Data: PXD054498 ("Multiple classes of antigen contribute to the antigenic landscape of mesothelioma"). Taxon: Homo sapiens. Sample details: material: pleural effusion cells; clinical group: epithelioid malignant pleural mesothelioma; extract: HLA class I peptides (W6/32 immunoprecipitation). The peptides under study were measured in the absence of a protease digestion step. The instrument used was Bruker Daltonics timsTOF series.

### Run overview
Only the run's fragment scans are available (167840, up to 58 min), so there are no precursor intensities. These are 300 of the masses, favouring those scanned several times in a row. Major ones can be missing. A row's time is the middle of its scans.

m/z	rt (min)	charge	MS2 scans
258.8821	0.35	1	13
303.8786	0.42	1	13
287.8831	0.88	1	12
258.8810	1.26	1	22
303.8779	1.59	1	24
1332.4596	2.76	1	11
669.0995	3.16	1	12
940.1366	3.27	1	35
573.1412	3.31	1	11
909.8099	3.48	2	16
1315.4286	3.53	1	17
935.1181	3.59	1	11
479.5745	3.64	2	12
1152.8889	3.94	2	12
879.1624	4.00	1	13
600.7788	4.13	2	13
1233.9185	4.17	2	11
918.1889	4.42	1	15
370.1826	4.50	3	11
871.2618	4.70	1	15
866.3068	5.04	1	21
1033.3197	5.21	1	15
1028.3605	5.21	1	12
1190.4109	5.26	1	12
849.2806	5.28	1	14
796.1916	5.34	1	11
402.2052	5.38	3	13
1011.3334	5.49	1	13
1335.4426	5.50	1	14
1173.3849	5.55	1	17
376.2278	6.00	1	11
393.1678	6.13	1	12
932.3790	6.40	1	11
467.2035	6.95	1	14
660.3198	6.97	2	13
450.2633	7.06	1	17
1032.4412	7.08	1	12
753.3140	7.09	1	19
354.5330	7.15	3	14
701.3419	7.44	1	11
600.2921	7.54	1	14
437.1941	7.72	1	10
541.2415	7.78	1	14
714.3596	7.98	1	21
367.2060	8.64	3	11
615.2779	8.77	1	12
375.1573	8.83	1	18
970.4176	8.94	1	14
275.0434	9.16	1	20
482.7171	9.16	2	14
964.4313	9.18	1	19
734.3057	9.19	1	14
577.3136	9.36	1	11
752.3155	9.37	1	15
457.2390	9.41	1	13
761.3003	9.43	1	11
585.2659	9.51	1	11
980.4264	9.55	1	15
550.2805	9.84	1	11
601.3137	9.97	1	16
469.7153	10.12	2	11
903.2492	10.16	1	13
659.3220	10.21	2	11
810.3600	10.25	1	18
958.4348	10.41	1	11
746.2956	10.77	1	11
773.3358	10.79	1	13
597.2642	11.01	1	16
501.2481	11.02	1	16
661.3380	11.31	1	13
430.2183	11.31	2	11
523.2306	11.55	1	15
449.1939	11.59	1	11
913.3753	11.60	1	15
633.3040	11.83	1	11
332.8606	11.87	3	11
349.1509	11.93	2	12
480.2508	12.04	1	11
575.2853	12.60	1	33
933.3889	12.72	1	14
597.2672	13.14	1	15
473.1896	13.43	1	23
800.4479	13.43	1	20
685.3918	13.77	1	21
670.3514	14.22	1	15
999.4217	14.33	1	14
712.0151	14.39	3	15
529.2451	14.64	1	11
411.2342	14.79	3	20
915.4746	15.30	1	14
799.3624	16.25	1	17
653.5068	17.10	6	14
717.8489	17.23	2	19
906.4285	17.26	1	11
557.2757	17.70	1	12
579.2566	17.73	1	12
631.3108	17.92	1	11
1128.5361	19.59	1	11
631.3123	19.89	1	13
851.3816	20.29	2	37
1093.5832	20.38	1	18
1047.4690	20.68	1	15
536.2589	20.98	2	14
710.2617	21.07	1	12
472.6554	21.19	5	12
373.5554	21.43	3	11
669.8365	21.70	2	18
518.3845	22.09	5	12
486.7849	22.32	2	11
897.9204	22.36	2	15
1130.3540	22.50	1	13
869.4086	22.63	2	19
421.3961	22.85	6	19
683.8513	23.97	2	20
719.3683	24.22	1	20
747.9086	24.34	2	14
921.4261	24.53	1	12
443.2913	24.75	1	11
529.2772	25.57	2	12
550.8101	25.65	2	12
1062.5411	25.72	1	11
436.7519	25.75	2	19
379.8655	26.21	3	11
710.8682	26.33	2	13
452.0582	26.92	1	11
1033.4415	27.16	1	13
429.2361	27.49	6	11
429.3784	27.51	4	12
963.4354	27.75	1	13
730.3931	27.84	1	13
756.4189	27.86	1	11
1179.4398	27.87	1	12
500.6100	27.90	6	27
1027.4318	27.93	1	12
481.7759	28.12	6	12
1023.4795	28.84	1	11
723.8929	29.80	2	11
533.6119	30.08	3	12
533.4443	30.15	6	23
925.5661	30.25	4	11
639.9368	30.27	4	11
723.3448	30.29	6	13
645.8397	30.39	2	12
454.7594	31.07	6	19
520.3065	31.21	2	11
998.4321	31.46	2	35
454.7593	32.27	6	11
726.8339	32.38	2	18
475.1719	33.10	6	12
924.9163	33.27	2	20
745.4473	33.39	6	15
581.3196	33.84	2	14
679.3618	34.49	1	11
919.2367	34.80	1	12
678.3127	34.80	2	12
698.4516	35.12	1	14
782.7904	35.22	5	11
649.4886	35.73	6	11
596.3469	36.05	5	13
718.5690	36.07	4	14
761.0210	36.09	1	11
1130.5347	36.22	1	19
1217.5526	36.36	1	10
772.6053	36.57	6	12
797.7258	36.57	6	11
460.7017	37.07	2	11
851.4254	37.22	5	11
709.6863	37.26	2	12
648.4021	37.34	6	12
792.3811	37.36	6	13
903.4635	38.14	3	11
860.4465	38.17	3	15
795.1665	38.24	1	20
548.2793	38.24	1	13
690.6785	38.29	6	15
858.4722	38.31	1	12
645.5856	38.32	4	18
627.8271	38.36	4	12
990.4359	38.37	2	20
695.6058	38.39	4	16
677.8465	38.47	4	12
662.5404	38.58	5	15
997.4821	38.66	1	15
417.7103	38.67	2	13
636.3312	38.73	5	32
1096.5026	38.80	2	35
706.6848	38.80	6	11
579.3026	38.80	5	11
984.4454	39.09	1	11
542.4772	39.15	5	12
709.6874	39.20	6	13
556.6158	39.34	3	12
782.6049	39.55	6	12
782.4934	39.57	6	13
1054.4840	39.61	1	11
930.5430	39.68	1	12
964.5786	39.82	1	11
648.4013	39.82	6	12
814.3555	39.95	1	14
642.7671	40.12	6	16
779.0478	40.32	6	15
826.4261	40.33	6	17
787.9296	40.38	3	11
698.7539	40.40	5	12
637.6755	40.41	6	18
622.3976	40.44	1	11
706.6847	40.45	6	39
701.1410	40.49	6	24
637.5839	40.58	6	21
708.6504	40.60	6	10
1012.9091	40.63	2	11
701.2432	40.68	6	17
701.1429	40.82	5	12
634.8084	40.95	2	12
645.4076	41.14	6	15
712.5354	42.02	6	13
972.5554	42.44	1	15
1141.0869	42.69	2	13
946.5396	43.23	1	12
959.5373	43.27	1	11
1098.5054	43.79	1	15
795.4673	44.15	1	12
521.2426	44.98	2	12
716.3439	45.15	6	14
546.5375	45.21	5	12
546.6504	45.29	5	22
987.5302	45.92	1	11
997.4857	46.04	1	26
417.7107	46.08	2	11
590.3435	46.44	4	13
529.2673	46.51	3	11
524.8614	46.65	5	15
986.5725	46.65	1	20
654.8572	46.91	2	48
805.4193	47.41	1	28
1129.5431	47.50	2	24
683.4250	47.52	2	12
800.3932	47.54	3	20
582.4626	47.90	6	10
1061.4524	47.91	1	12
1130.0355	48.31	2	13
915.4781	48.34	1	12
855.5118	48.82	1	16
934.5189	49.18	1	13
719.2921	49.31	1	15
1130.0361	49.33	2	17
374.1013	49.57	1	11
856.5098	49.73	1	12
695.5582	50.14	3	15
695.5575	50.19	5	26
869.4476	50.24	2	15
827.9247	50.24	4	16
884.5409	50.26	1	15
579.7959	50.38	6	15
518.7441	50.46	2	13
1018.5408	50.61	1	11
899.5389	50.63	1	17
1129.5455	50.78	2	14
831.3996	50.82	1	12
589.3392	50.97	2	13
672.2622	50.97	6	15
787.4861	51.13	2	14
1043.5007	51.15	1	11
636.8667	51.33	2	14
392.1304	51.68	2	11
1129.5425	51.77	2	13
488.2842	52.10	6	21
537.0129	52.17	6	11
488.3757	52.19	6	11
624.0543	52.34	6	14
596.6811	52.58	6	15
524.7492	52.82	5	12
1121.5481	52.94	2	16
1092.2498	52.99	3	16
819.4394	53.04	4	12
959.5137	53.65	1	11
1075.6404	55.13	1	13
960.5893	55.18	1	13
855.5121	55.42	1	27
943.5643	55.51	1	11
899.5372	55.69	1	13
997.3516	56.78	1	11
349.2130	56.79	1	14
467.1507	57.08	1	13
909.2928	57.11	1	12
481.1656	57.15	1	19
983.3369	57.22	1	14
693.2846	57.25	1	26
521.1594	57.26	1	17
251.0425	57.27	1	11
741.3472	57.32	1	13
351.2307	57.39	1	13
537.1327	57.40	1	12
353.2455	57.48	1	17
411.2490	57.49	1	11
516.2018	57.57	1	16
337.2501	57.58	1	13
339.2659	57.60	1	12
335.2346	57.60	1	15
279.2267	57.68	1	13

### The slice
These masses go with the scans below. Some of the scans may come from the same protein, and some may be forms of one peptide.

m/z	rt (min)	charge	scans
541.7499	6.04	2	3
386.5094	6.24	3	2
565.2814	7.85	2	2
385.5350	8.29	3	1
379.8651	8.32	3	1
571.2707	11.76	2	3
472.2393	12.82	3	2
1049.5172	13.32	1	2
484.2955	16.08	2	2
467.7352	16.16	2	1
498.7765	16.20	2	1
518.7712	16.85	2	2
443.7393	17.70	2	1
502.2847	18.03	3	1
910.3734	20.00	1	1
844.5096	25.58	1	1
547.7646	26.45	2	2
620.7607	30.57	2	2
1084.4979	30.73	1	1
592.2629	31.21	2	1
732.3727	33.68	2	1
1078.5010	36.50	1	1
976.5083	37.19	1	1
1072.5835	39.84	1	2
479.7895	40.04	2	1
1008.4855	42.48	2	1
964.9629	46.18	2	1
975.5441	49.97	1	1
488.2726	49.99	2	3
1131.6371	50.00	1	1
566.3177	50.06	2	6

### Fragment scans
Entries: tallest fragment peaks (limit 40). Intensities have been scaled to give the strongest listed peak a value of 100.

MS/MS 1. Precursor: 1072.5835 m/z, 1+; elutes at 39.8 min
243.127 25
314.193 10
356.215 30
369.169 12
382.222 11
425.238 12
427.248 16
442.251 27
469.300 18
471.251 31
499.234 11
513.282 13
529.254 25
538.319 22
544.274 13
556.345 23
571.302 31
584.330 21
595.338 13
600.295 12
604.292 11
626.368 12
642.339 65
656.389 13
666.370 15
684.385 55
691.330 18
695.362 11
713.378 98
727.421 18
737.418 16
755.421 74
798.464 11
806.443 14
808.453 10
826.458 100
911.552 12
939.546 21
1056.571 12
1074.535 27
Interpretation: IEIISGAAALD, probability 99%
Protein: ATP synthase F(1) complex subunit gamma, mitochondrial (ATP5F1C, P36542)
Assigned peaks: 604.292 [y7]; 243.127 [b2 +IE]; 356.215 [b3 +I]; 469.300 [b4 +I]; 684.385 [b7 +SGA]; 755.421 [b8 +A]; 826.458 [b9 +A]; 939.546 [b10 +L]; 538.319 [b5-H2O]; 595.338 [b6-H2O]; 666.370 [b7-H2O]; 737.418 [b8-H2O]; 808.453 [b9-H2O]; 656.389 [a7]; 727.421 [a8]; 798.464 [a9]; 911.552 [a10]

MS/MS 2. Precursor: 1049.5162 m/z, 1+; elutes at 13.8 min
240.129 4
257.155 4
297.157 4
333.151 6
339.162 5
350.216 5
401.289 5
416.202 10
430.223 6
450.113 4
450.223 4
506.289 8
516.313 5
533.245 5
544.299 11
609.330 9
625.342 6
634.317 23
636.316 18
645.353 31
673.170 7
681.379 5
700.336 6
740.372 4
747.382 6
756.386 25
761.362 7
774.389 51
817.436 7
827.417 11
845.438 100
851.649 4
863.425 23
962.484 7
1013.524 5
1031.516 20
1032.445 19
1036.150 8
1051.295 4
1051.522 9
Interpretation: SVTQKTEAW, probability 99%
Protein: Dystrophin (DMD, P11532)
Assigned peaks: 634.317 [y5]; 863.425 [y7 +TQ]; 962.484 [y8 +V]; 416.202 [b4]; 544.299 [b5 +K]; 645.353 [b6 +T]; 774.389 [b7 +E]; 845.438 [b8 +A]; 756.386 [b7-H2O]; 827.417 [b8-H2O]; 516.313 [a5]; 817.436 [a8]; 1031.516 [prec-H2O]; 257.155 [QK internal]; 430.223 [KTEA internal]

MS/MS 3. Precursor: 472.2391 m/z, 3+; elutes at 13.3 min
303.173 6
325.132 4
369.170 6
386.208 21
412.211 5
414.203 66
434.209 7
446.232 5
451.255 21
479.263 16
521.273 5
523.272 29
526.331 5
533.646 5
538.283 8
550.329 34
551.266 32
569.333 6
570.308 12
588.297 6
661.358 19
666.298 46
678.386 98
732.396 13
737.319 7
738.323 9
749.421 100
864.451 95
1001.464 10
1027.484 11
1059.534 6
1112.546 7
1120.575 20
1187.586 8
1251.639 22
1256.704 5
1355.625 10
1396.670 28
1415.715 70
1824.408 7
Interpretation: REQHDAQVRLY, probability 99%
Protein: Lamin-B1 (LMNB1, P20700)
Assigned peaks: 451.255 [y3 +RLY]; 550.329 [y4 +V]; 678.386 [y5 +Q]; 749.421 [y6 +A]; 864.451 [y7 +D]; 414.203 [b3 +REQ]; 551.266 [b4 +H]; 666.298 [b5 +D]; 737.319 [b6 +A]; 369.170 [b6++]; 1120.575 [b9 +QVR]; 661.358 [y5-NH3]; 732.396 [y6-NH3]; 1112.546 [y9-NH3]; 325.132 [b5-NH3++]; 386.208 [a3]; 523.272 [a4]

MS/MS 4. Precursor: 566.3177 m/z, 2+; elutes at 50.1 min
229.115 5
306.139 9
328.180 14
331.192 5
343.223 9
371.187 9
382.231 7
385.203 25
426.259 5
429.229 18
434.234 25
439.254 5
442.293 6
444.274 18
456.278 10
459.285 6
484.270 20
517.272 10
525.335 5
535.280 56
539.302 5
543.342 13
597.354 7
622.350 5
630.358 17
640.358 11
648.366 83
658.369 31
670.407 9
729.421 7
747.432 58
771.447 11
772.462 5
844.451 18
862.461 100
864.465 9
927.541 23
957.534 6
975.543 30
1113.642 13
Interpretation: GVIDVITKTW, probability 99%
Protein: Solute carrier family 25 member 32 (SLC25A32, Q9H2D1)
Assigned peaks: 306.139 [y2 +TW]; 434.234 [y3 +K]; 535.280 [y4 +T]; 648.366 [y5 +I]; 747.432 [y6 +V]; 862.461 [y7 +D]; 975.543 [y8 +I]; 385.203 [b4]; 484.270 [b5 +V]; 597.354 [b6 +I]; 927.541 [b9 +TKT]; 517.272 [y4-H2O]; 630.358 [y5-H2O]; 729.421 [y6-H2O]; 844.451 [y7-H2O]; 957.534 [y8-H2O]; 456.278 [a5]; 229.115 [ID internal]; 328.180 [VID internal]; 331.192 [TKT internal]; 429.229 [DVIT internal]; 442.293 [VITK internal]; 444.274 [ITKT internal]

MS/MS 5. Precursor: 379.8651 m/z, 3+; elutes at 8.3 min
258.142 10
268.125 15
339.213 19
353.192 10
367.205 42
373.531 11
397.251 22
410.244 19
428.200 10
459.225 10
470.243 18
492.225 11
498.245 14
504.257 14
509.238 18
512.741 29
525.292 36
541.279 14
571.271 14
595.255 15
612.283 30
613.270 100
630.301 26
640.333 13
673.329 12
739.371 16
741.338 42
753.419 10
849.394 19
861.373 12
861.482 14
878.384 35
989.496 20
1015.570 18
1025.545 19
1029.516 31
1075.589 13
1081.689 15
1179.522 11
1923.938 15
Interpretation: [Gln->pyro-Glu]-QRVMDQHKL, probability 99%
Protein: Ezrin (EZR, P15311)
Assigned peaks: 397.251 [y3 +HKL]; 640.333 [y5 +DQ]; 367.205 [b3 +[Gln->pyro-Glu]-QRV]; 498.245 [b4 +M]; 613.270 [b5 +D]; 878.384 [b7 +QH]; 595.255 [b5-H2O]; 339.213 [a3]; 470.243 [a4]; 509.238 [DQHK internal]

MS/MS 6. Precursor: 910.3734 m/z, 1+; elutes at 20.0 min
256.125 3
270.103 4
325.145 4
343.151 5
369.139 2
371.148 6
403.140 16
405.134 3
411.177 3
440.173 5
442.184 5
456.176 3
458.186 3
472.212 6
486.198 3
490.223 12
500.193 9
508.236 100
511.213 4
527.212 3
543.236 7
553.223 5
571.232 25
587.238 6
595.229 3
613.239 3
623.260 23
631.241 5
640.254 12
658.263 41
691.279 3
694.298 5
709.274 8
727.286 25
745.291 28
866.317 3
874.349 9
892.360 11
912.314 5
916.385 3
Interpretation: DTADPASSF, probability 99%
Protein: PH domain leucine-rich repeat-containing protein phosphatase 2 (PHLPP2, Q6ZVD8)
Assigned peaks: 411.177 [y4]; 508.236 [y5 +P]; 623.260 [y6 +D]; 694.298 [y7 +A]; 403.140 [b4]; 500.193 [b5 +P]; 571.232 [b6 +A]; 658.263 [b7 +S]; 745.291 [b8 +S]; 490.223 [y5-H2O]; 553.223 [b6-H2O]; 640.254 [b7-H2O]; 727.286 [b8-H2O]; 543.236 [a6]; 892.360 [prec-H2O]; 256.125 [PAS internal]; 371.148 [DPAS internal]

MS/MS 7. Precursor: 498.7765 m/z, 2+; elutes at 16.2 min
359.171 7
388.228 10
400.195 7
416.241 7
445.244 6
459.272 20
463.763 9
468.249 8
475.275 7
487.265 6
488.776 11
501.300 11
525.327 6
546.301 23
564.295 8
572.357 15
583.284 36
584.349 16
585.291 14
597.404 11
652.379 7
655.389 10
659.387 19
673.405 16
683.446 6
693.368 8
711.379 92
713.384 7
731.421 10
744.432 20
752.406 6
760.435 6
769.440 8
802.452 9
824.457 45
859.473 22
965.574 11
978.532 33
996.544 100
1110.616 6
Interpretation: ATIKKMASF, probability 99%
Protein: Phospholipid-transporting ATPase IK (ATP8B3, O60423)
Assigned peaks: 583.284 [y5]; 711.379 [y6 +K]; 824.457 [y7 +I]; 673.405 [b6]; 744.432 [b7 +A]; 416.241 [b8++ +S]; 693.368 [y6-H2O]; 525.327 [b5-NH3]; 655.389 [b6-H2O]; 996.544 [prec]; 388.228 [KKM internal]; 459.272 [KKMA internal]

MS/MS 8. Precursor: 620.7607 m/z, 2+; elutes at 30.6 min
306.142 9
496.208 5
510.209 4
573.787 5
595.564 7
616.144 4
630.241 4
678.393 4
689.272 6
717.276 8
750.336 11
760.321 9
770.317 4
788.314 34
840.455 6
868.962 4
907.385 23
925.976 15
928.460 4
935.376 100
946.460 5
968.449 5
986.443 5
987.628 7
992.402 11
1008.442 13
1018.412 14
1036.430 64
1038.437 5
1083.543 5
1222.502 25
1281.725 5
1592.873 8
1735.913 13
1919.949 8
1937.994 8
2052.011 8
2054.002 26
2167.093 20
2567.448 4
Interpretation: DEDRNSAFTW, probability 99%
Protein: Phospholipid-transporting ATPase IK (ATP8B3, O60423)
Assigned peaks: 306.142 [y2 +TW]; 630.241 [b5]; 717.276 [b6 +S]; 788.314 [b7 +A]; 935.376 [b8 +F]; 1036.430 [b9 +T]; 1018.412 [b9-H2O]; 510.209 [b9-NH3++]; 689.272 [a6]; 760.321 [a7]; 907.385 [a8]; 1008.442 [a9]

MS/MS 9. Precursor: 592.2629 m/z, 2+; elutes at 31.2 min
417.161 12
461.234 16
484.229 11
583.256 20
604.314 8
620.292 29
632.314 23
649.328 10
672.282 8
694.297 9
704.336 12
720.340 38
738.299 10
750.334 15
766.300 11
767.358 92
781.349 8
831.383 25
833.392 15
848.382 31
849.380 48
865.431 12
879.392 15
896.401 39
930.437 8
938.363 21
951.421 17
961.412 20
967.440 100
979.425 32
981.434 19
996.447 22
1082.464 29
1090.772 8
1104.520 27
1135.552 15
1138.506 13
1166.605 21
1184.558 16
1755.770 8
Interpretation: TDAEFRQMW, probability 99%
Protein: Coatomer subunit beta (COPB1, P53618)
Assigned peaks: 620.292 [y4]; 767.358 [y5 +F]; 896.401 [y6 +E]; 967.440 [y7 +A]; 484.229 [y7++]; 1082.464 [y8 +D]; 417.161 [b4]; 848.382 [b7 +FRQ]; 979.425 [b8 +M]; 750.334 [y5-NH3]; 961.412 [b8-H2O]; 951.421 [a8]; 583.256 [prec-H2O++]

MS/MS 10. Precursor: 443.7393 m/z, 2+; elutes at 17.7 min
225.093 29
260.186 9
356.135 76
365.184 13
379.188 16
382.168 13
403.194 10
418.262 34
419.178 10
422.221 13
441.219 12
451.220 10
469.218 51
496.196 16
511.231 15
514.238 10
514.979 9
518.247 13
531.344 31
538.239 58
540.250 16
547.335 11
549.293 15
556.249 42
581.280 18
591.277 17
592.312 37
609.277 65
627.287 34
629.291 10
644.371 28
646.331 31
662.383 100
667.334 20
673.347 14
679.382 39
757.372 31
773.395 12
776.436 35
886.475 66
Interpretation: SHMLSAKL, probability 99%
Protein: Coatomer subunit beta (COPB1, P53618)
Assigned peaks: 418.262 [y4]; 531.344 [y5 +L]; 662.383 [y6 +M]; 225.093 [b2 +SH]; 356.135 [b3 +M]; 469.218 [b4 +L]; 556.249 [b5 +S]; 627.287 [b6 +A]; 644.371 [y6-H2O]; 538.239 [b5-H2O]; 609.277 [b6-H2O]; 441.219 [a4]; 886.475 [prec]; 403.194 [MLSA internal]

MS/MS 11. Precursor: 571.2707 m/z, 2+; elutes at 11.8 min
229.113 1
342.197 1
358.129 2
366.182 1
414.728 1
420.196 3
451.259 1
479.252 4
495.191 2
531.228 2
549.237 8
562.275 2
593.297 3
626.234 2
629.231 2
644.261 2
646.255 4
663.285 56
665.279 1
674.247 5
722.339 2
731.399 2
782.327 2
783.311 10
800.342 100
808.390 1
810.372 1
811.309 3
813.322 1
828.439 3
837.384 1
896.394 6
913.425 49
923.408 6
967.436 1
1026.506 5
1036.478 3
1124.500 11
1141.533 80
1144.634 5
Interpretation: DIIHNENMR, probability 99%
Protein: Ezrin (EZR, P15311)
Assigned peaks: 420.196 [y3 +NMR]; 549.237 [y4 +E]; 663.285 [y5 +N]; 800.342 [y6 +H]; 913.425 [y7 +I]; 1026.506 [y8 +I]; 229.113 [b2 +DI]; 342.197 [b3 +I]; 479.252 [b4 +H]; 593.297 [b5 +N]; 722.339 [b6 +E]; 967.436 [b8 +NM]; 531.228 [y4-H2O]; 646.255 [y5-NH3]; 782.327 [y6-H2O]; 783.311 [y6-NH3]; 896.394 [y7-NH3]; 451.259 [a4]; 562.275 [prec-H2O++]; 1141.533 [prec]; 358.129 [NEN internal]; 495.191 [HNEN internal]

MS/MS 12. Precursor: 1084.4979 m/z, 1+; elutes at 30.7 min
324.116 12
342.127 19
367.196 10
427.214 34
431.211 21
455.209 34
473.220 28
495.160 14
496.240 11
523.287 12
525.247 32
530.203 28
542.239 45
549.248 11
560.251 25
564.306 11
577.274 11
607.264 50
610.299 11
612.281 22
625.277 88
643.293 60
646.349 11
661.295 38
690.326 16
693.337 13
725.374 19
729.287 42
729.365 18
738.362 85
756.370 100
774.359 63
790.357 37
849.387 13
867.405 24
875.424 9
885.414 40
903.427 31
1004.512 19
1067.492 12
Interpretation: EETLSTLEY, probability 99%
Protein: Kinesin-like protein KIF11 (KIF11, P52732)
Assigned peaks: 525.247 [y4]; 612.281 [y5 +S]; 725.374 [y6 +L]; 473.220 [b4]; 560.251 [b5 +S]; 661.295 [b6 +T]; 774.359 [b7 +L]; 903.427 [b8 +E]; 455.209 [b4-H2O]; 542.239 [b5-H2O]; 643.293 [b6-H2O]; 756.370 [b7-H2O]; 885.414 [b8-H2O]; 875.424 [a8]; 1067.492 [prec-NH3]; 431.211 [ETLS internal]

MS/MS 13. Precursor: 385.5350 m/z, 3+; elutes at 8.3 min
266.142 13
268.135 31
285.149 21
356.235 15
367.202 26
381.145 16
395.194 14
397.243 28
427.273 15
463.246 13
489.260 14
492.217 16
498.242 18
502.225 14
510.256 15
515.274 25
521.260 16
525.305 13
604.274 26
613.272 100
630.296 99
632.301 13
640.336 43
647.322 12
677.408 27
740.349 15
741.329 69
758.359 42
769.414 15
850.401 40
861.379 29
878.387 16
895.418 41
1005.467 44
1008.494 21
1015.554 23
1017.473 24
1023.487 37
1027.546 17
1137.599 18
Interpretation: QRVMDQHKL, probability 90%
Protein: Ezrin (EZR, P15311)
Assigned peaks: 397.243 [y3 +HKL]; 525.305 [y4 +Q]; 640.336 [y5 +D]; 515.274 [b4]; 630.296 [b5 +D]; 758.359 [b6 +Q]; 895.418 [b7 +H]; 1023.487 [b8 +K]; 1008.494 [y8-H2O]; 268.135 [b2-NH3]; 367.202 [b3-NH3]; 498.242 [b4-NH3]; 613.272 [b5-NH3]; 740.349 [b6-H2O]; 741.329 [b6-NH3]; 878.387 [b7-NH3]; 1005.467 [b8-H2O]; 356.235 [a3]; 381.145 [DQH internal]

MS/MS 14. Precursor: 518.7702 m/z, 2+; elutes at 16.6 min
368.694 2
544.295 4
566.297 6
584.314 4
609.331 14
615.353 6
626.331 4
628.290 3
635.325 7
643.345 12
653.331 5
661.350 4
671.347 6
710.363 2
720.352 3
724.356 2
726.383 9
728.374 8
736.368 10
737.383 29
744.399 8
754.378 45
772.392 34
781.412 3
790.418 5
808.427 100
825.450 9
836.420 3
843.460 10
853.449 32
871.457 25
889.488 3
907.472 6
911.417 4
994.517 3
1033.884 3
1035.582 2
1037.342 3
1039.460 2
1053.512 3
Interpretation: EVAQRSTVF, probability 99%
Protein: Lamin-B1 (LMNB1, P20700)
Assigned peaks: 609.331 [y5]; 737.383 [y6 +Q]; 808.427 [y7 +A]; 584.314 [b5]; 671.347 [b6 +S]; 772.392 [b7 +T]; 871.457 [b8 +V]; 720.352 [y6-NH3]; 790.418 [y7-H2O]; 889.488 [y8-H2O]; 566.297 [b5-H2O]; 653.331 [b6-H2O]; 754.378 [b7-H2O]; 853.449 [b8-H2O]; 643.345 [a6]; 744.399 [a7]; 843.460 [a8]

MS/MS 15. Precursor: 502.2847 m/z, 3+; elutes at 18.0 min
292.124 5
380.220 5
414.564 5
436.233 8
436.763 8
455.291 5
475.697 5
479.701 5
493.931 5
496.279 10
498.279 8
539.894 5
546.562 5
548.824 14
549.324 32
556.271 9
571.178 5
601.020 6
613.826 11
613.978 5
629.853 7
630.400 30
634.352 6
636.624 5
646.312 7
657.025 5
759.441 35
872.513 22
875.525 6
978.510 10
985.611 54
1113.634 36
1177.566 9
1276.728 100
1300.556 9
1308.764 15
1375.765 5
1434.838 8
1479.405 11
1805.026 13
Interpretation: EVYQILEKGAAKR, probability 99%
Protein: Kinesin-like protein KIF11 (KIF11, P52732)
Assigned peaks: 630.400 [y6]; 759.441 [y7 +E]; 380.220 [y7++]; 872.513 [y8 +L]; 436.763 [y8++]; 985.611 [y9 +I]; 1113.634 [y10 +Q]; 1276.728 [y11 +Y]; 1375.765 [y12 +V]; 548.824 [y10-NH3++]; 629.853 [y11-H2O++]; 496.279 [prec-H2O+++]; 292.124 [YQ internal]

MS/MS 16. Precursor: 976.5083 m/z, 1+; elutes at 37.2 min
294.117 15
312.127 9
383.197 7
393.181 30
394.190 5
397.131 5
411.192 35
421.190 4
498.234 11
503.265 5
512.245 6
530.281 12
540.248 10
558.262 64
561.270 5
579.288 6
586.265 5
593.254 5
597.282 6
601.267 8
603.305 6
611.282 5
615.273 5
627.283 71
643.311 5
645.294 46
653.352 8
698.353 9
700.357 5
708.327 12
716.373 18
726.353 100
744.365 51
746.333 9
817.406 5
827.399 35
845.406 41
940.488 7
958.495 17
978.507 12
Interpretation: SHSVFSVTI, probability 95%
Protein: Kinesin-like protein KIF11 (KIF11, P52732)
Assigned peaks: 312.127 [b3 +SHS]; 411.192 [b4 +V]; 558.262 [b5 +F]; 645.294 [b6 +S]; 744.365 [b7 +V]; 845.406 [b8 +T]; 393.181 [b4-H2O]; 540.248 [b5-H2O]; 627.283 [b6-H2O]; 726.353 [b7-H2O]; 827.399 [b8-H2O]; 383.197 [a4]; 716.373 [a7]; 817.406 [a8]; 958.495 [prec-H2O]; 394.190 [b4-H2O isotope]

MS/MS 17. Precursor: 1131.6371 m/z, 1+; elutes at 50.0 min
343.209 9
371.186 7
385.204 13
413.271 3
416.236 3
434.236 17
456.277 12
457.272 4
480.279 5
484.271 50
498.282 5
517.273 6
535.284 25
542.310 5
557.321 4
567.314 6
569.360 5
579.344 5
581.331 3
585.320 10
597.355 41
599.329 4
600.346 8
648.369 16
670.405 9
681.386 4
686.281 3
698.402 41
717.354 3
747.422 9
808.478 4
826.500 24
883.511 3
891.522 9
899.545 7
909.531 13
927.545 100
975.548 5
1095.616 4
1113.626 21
The same neutral mass as scan 4, in a different charge state and at about the same time. Shared peaks include scan 4's b5, b6, b9, y3, y4, y5, y6 and y8.
Interpretation: GVIDVITKTW, probability 99%
Protein: Solute carrier family 25 member 32 (SLC25A32, Q9H2D1)
Assigned peaks: 434.236 [y3 +KTW]; 535.284 [y4 +T]; 648.369 [y5 +I]; 747.422 [y6 +V]; 975.548 [y8 +ID]; 385.204 [b4]; 484.271 [b5 +V]; 597.355 [b6 +I]; 698.402 [b7 +T]; 826.500 [b8 +K]; 927.545 [b9 +T]; 517.273 [y4-H2O]; 579.344 [b6-H2O]; 808.478 [b8-H2O]; 909.531 [b9-H2O]; 456.277 [a5]; 569.360 [a6]; 670.405 [a7]; 899.545 [a9]; 1113.626 [prec-H2O]

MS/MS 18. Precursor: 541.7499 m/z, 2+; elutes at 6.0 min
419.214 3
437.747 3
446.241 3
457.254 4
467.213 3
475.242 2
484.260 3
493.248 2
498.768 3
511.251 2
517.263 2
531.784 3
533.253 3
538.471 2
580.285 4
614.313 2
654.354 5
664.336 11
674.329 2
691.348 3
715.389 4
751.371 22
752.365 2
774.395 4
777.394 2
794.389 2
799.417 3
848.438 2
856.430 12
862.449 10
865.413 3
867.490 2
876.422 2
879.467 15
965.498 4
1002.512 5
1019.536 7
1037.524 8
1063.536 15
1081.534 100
Interpretation: unidentified

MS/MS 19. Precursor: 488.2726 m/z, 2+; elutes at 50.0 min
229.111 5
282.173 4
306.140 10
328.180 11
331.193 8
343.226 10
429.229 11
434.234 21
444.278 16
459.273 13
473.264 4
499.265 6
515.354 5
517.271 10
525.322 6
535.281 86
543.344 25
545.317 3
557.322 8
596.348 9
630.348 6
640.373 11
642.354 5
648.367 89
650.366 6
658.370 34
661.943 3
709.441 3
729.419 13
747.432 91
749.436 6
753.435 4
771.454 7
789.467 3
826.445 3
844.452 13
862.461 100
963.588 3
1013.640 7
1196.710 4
Relative to scan 4, this peptide measures about 156.09 Da lighter. The peaks in common include that scan's y2, y3, y4, y5, y6 and y7. Moved by the same mass: that scan's b4 to 229.111 (b2 here), b5 to 328.180 (b3 here), b9 to 771.454 (b7 here).
Interpretation: IDVITKTW, probability 99%
Protein: Solute carrier family 25 member 32 (SLC25A32, Q9H2D1)
Assigned peaks: 306.140 [y2 +TW]; 434.234 [y3 +K]; 535.281 [y4 +T]; 648.367 [y5 +I]; 747.432 [y6 +V]; 862.461 [y7 +D]; 229.111 [b2 +ID]; 328.180 [b3 +V]; 771.454 [b7]; 517.271 [y4-H2O]; 630.348 [y5-H2O]; 729.419 [y6-H2O]; 844.452 [y7-H2O]; 753.435 [b7-H2O]; 331.193 [TKT internal]; 343.226 [ITK internal]; 429.229 [DVIT internal]; 444.278 [ITKT internal]

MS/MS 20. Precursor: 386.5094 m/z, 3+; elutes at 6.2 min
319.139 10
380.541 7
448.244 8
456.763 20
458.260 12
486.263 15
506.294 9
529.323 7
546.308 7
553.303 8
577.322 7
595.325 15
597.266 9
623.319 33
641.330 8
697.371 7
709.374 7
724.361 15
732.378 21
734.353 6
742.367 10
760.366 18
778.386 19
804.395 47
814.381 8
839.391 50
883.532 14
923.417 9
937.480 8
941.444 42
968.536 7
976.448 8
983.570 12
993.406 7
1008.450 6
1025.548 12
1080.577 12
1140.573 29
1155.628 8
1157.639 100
Interpretation: DTHSRIEHY, probability 90%
Protein: Dystrophin (DMD, P11532)
Assigned peaks: 319.139 [y2 +HY]; 804.395 [y6]; 941.444 [y7 +H]; 597.266 [b5]; 839.391 [b7 +IE]; 976.448 [b8 +H]; 486.263 [SRIE internal]

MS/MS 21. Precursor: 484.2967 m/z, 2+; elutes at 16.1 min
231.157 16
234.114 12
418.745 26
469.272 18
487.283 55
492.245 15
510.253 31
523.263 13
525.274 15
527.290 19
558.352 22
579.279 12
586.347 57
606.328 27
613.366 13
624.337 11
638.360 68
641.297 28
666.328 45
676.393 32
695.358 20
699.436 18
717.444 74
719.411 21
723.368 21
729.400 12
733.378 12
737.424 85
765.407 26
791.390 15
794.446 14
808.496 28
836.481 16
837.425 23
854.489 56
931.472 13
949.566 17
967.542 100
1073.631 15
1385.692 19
Interpretation: IHSTAKVVL, probability 65%; else LHGKSLTVI, probability 30%
Another sequence also explains some of the peaks.
Protein: Tyrosine-protein phosphatase non-receptor type substrate 1 (SIRPA, P78324) (or a close relative), if the peptide is right
Assigned peaks for the first candidate: 231.157 [y2 +VL]; 717.444 [y7]; 854.489 [y8 +H]; 510.253 [b5]; 638.360 [b6 +K]; 737.424 [b7 +V]; 836.481 [b8 +V]; 418.745 [b8++]; 613.366 [y6-NH3]; 699.436 [y7-H2O]; 492.245 [b5-H2O]; 719.411 [b7-H2O]; 808.496 [a8]

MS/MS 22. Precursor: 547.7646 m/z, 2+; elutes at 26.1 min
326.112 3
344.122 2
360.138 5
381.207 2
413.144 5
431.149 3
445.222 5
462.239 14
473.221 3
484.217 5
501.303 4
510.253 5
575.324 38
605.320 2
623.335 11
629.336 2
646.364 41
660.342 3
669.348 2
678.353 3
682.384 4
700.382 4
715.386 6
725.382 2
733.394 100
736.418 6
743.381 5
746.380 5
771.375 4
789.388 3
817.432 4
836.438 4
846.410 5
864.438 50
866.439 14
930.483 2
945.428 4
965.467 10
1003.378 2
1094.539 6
Interpretation: ETMSAIRTW, probability 99%
Protein: Dystrophin (DMD, P11532)
Assigned peaks: 462.239 [y3 +RTW]; 575.324 [y4 +I]; 646.364 [y5 +A]; 733.394 [y6 +S]; 864.438 [y7 +M]; 965.467 [y8 +T]; 789.388 [b7]; 445.222 [y3-NH3]; 629.336 [y5-NH3]; 715.386 [y6-H2O]; 846.410 [y7-H2O]; 344.122 [b3-H2O]; 431.149 [b4-H2O]; 771.375 [b7-H2O]

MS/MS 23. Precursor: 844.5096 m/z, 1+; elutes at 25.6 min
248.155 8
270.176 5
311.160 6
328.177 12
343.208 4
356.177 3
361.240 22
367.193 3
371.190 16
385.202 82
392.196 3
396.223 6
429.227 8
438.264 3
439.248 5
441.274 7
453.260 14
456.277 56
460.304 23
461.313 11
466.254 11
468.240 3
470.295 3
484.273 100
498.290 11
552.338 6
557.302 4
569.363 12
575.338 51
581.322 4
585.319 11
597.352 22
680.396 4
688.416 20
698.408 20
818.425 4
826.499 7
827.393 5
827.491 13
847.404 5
Compared with scan 4, this peptide measures about 287.12 Da lighter. Shared peaks include scan 4's b4, b5 and b6. Shifted by that mass: that scan's y4 to 248.155 (y2 here), y5 to 361.240 (y3 here), y6 to 460.304 (y4 here), y7 to 575.338 (y5 here), y8 to 688.416 (y6 here).
Interpretation: GVIDVITK, probability 99%
Protein: Solute carrier family 25 member 32 (SLC25A32, Q9H2D1)
Assigned peaks: 248.155 [y2 +TK]; 361.240 [y3 +I]; 460.304 [y4 +V]; 575.338 [y5 +D]; 688.416 [y6 +I]; 270.176 [b3 +GVI]; 385.202 [b4 +D]; 484.273 [b5 +V]; 597.352 [b6 +I]; 698.408 [b7 +T]; 557.302 [y5-H2O]; 367.193 [b4-H2O]; 466.254 [b5-H2O]; 680.396 [b7-H2O]; 456.277 [a5]; 569.363 [a6]; 826.499 [prec-H2O]; 827.491 [prec-NH3]; 328.177 [VID internal]; 429.227 [DVIT internal]; 461.313 [y4 isotope]

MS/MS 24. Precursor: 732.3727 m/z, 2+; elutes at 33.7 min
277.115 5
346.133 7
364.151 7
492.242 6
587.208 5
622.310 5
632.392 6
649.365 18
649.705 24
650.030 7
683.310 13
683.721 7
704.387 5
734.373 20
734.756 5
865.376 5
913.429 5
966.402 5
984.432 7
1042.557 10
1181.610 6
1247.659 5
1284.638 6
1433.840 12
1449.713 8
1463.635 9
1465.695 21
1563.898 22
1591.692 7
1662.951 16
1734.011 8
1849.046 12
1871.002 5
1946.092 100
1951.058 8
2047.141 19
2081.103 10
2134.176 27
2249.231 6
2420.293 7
Interpretation: unidentified

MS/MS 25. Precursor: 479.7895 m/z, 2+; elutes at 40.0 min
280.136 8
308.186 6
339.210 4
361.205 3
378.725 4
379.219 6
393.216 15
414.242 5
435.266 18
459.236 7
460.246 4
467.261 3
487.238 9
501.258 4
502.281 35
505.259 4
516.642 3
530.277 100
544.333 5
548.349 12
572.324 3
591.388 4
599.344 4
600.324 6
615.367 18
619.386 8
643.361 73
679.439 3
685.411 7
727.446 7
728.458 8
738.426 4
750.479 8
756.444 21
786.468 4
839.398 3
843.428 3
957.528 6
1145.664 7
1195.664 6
Interpretation: AHALHLLAL, probability 99%
Protein: Tetratricopeptide repeat protein 7A (TTC7A, Q9ULT0)
Assigned peaks: 679.439 [y6]; 750.479 [y7 +A]; 280.136 [b3 +AHA]; 393.216 [b4 +L]; 530.277 [b5 +H]; 643.361 [b6 +L]; 756.444 [b7 +L]; 378.725 [b7++]; 414.242 [b8++ +A]; 738.426 [b7-H2O]; 502.281 [a5]; 615.367 [a6]; 728.458 [a7]; 435.266 [ALHL internal]; 459.236 [HALH internal]; 460.246 [HALH internal isotope]

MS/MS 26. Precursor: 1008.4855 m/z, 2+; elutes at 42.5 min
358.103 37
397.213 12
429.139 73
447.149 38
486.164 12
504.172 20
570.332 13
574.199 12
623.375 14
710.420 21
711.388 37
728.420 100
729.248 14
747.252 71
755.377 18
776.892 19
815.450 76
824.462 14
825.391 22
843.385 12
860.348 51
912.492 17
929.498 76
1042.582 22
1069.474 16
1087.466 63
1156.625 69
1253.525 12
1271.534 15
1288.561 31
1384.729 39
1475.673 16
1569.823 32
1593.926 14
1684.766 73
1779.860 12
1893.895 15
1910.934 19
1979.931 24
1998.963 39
Interpretation: [Acetyl]-MDSAGQDINLNSPNKGLLS, probability 99%
Protein: Tumor protein D54 (TPD52L2, O43399)
Assigned peaks: 728.420 [y7]; 815.450 [y8 +S]; 929.498 [y9 +N]; 1042.582 [y10 +L]; 1156.625 [y11 +N]; 1384.729 [y13 +DI]; 1569.823 [y15 +GQ]; 447.149 [b4]; 504.172 [b5 +G]; 747.252 [b7 +QD]; 860.348 [b8 +I]; 1087.466 [b10 +NL]; 1288.561 [b12 +NS]; 1684.766 [b16]; 1910.934 [b18 +LL]; 710.420 [y7-H2O]; 711.388 [y7-NH3]; 912.492 [y9-NH3]; 776.892 [y15-NH3++]; 358.103 [b3-H2O]; 429.139 [b4-H2O]; 486.164 [b5-H2O]; 729.248 [b7-H2O]; 1069.474 [b10-H2O]; 1271.534 [b12-NH3]; 1779.860 [b17-H2O]; 1893.895 [b18-NH3]; 397.213 [PNKG internal]; 623.375 [PNKGLL internal]

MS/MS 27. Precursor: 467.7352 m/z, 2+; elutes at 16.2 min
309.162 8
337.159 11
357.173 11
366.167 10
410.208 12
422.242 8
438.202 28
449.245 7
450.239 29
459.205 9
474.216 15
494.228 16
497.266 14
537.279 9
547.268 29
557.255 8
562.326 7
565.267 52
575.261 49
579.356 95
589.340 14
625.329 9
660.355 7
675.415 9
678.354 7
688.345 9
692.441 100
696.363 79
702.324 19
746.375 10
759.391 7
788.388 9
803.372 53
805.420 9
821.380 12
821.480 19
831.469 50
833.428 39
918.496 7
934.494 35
Interpretation: THAGAHLDL, probability 99%
Protein: Splicing factor 3A subunit 3 (SF3A3, Q12874)
Assigned peaks: 497.266 [y4]; 625.329 [y6 +GA]; 696.363 [y7 +A]; 833.428 [y8 +H]; 438.202 [b5]; 575.261 [b6 +H]; 688.345 [b7 +L]; 803.372 [b8 +D]; 678.354 [y7-H2O]; 557.255 [b6-H2O]; 410.208 [a5]; 547.268 [a6]; 660.355 [a7]; 337.159 [HAGA internal]

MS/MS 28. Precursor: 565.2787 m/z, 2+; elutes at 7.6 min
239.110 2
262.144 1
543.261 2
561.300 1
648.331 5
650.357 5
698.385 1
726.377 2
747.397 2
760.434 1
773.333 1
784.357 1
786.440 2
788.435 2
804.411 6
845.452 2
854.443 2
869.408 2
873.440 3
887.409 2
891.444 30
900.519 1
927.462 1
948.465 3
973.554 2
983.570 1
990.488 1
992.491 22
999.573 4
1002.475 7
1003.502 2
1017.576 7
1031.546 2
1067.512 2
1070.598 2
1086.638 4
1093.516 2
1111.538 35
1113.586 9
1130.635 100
Interpretation: HTSGVSLGESR, probability 99%
Protein: Single Ig IL-1-related receptor (SIGIRR, Q6IA17)
Assigned peaks: 262.144 [y2 +SR]; 561.300 [y5 +LGE]; 648.331 [y6 +S]; 747.397 [y7 +V]; 804.411 [y8 +G]; 891.444 [y9 +S]; 992.491 [y10 +T]; 239.110 [b2 +HT]; 873.440 [y9-H2O]

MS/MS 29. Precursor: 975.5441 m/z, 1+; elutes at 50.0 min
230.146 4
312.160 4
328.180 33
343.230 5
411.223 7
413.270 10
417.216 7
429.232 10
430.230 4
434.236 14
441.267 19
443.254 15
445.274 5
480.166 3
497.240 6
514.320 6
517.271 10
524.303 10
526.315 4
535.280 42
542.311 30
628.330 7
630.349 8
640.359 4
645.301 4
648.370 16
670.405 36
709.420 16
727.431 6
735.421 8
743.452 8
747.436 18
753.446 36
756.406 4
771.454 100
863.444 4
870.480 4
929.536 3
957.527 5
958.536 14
Same neutral mass as scan 19, at another charge and at about the same time. Recurring here: scan 19's b3, b7, y3, y4, y5 and y6.
Interpretation: IDVITKTW, probability 99%
Protein: Solute carrier family 25 member 32 (SLC25A32, Q9H2D1)
Assigned peaks: 434.236 [y3 +KTW]; 535.280 [y4 +T]; 648.370 [y5 +I]; 747.436 [y6 +V]; 328.180 [b3 +IDV]; 441.267 [b4 +I]; 542.311 [b5 +T]; 670.405 [b6 +K]; 771.454 [b7 +T]; 517.271 [y4-H2O]; 630.349 [y5-H2O]; 524.303 [b5-H2O]; 753.446 [b7-H2O]; 413.270 [a4]; 514.320 [a5]; 743.452 [a7]; 957.527 [prec-H2O]; 958.536 [prec-NH3]; 230.146 [TK internal]; 343.230 [ITK internal]; 429.232 [DVIT internal]; 430.230 [DVIT internal isotope]

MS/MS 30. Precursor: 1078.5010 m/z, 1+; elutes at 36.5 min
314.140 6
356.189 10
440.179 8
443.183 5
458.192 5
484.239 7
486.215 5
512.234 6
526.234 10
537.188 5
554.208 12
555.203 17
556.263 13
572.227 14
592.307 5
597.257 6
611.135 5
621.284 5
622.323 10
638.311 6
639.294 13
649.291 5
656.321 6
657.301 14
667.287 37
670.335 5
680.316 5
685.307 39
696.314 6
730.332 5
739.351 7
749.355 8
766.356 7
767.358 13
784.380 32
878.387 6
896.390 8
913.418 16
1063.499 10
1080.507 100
Interpretation: EEAQNLVEF, probability 95%
Protein: Splicing factor 3A subunit 3 (SF3A3, Q12874)
Assigned peaks: 458.192 [b4]; 572.227 [b5 +N]; 685.307 [b6 +L]; 784.380 [b7 +V]; 913.418 [b8 +E]; 440.179 [b4-H2O]; 554.208 [b5-H2O]; 555.203 [b5-NH3]; 667.287 [b6-H2O]; 766.356 [b7-H2O]; 767.358 [b7-NH3]; 896.390 [b8-NH3]; 314.140 [AQN internal]; 356.189 [QNL internal]; 443.183 [EAQN internal]

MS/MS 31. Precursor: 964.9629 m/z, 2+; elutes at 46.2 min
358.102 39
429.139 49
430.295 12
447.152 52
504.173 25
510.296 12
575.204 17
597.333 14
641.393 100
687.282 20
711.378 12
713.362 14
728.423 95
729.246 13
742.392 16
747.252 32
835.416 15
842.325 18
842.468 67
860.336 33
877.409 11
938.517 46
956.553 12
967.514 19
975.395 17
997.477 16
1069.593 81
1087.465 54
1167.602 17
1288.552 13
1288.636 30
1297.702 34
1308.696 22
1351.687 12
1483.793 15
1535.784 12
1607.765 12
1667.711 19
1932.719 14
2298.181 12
Against scan 26, this peptide measures about 87.05 Da lighter. Recurring here: that scan's b4, b5, b7, b8, b10 and b12. Moved by the same mass: scan 26's y9 to 842.468 (y8 here), y11 to 1069.593 (y10 here), y13 to 1297.702 (y12 here).
Interpretation: [Acetyl]-MDSAGQDINLNSPNKGLL, probability 99%
Protein: Tumor protein D54 (TPD52L2, O43399)
Assigned peaks: 430.295 [y4]; 641.393 [y6 +PN]; 728.423 [y7 +S]; 842.468 [y8 +N]; 1069.593 [y10 +NL]; 1297.702 [y12 +DI]; 447.152 [b4]; 504.173 [b5 +G]; 747.252 [b7 +QD]; 860.336 [b8 +I]; 1087.465 [b10 +NL]; 1288.552 [b12 +NS]; 938.517 [y9-NH3]; 358.102 [b3-H2O]; 429.139 [b4-H2O]; 729.246 [b7-H2O]; 842.325 [b8-H2O]; 1667.711 [b16-NH3]; 510.296 [PNKGL internal]

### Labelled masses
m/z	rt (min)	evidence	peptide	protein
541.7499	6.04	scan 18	not assigned	-
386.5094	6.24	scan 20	DTHSRIEHY	DMD
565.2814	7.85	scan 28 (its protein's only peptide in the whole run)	HTSGVSLGESR	SIGIRR (rests on one peptide)
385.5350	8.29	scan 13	QRVMDQHKL	EZR
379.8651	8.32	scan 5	[Gln->pyro-Glu]-QRVMDQHKL	EZR
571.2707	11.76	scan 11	DIIHNENMR	EZR
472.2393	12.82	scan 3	REQHDAQVRLY	LMNB1
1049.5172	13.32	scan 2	SVTQKTEAW	DMD
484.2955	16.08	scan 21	IHSTAKVVL (uncertain)	SIRPA (or a close relative), if the peptide is right
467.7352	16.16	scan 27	THAGAHLDL	SF3A3
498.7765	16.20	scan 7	ATIKKMASF	ATP8B3
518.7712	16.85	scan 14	EVAQRSTVF	LMNB1
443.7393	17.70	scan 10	SHMLSAKL	COPB1
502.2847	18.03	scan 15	EVYQILEKGAAKR	KIF11
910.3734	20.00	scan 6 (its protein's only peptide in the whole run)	DTADPASSF	PHLPP2 (rests on one peptide)
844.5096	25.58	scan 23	GVIDVITK	SLC25A32
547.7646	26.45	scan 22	ETMSAIRTW	DMD
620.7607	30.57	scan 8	DEDRNSAFTW	ATP8B3
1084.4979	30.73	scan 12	EETLSTLEY	KIF11
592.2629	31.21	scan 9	TDAEFRQMW	COPB1
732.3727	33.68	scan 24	not assigned	-
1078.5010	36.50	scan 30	EEAQNLVEF	SF3A3
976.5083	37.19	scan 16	SHSVFSVTI	KIF11
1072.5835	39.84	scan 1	IEIISGAAALD	ATP5F1C
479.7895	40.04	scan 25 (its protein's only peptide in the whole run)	AHALHLLAL	TTC7A (rests on one peptide)
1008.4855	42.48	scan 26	[Acetyl]-MDSAGQDINLNSPNKGLLS	TPD52L2
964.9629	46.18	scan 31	[Acetyl]-MDSAGQDINLNSPNKGLL	TPD52L2
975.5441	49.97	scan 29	IDVITKTW	SLC25A32
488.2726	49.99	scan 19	IDVITKTW	SLC25A32
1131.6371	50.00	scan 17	GVIDVITKTW	SLC25A32
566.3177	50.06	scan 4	GVIDVITKTW	SLC25A32

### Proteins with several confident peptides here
- Scans 2, 20 and 22: 3 peptides of Dystrophin (DMD, P11532). These scans cover residues 635-643, 946-954 and 3432-3440 of its 3685 residues.
- Scans 3 and 14: 2 peptides of Lamin-B1 (LMNB1, P20700). These scans cover residues 250-260 and 538-546 of its 586 residues.
- Scans 4, 17, 19, 23 and 29: 3 peptides of Solute carrier family 25 member 32 (SLC25A32, Q9H2D1). These scans cover residues 261-270 of its 315 residues.
- Scans 5, 11 and 13: 2 peptides of Ezrin (EZR, P15311). These scans cover residues 155-163 and 551-559 of its 586 residues.
- Scans 7 and 8: 2 peptides of Phospholipid-transporting ATPase IK (ATP8B3, O60423). These scans cover residues 98-107 and 292-300 of its 1300 residues.
- Scans 9 and 10: 2 peptides of Coatomer subunit beta (COPB1, P53618). These scans cover residues 640-647 and 836-844 of its 953 residues.
- Scans 12, 15 and 16: 3 peptides of Kinesin-like protein KIF11 (KIF11, P52732). These scans cover residues 209-221, 235-243 and 344-352 of its 1056 residues.
- Scans 26 and 31: 2 peptides of Tumor protein D54 (TPD52L2, O43399). These scans cover residues 1-19 of its 206 residues.
- Scans 27 and 30: 2 peptides of Splicing factor 3A subunit 3 (SF3A3, Q12874). These scans cover residues 122-130 and 238-246 of its 501 residues.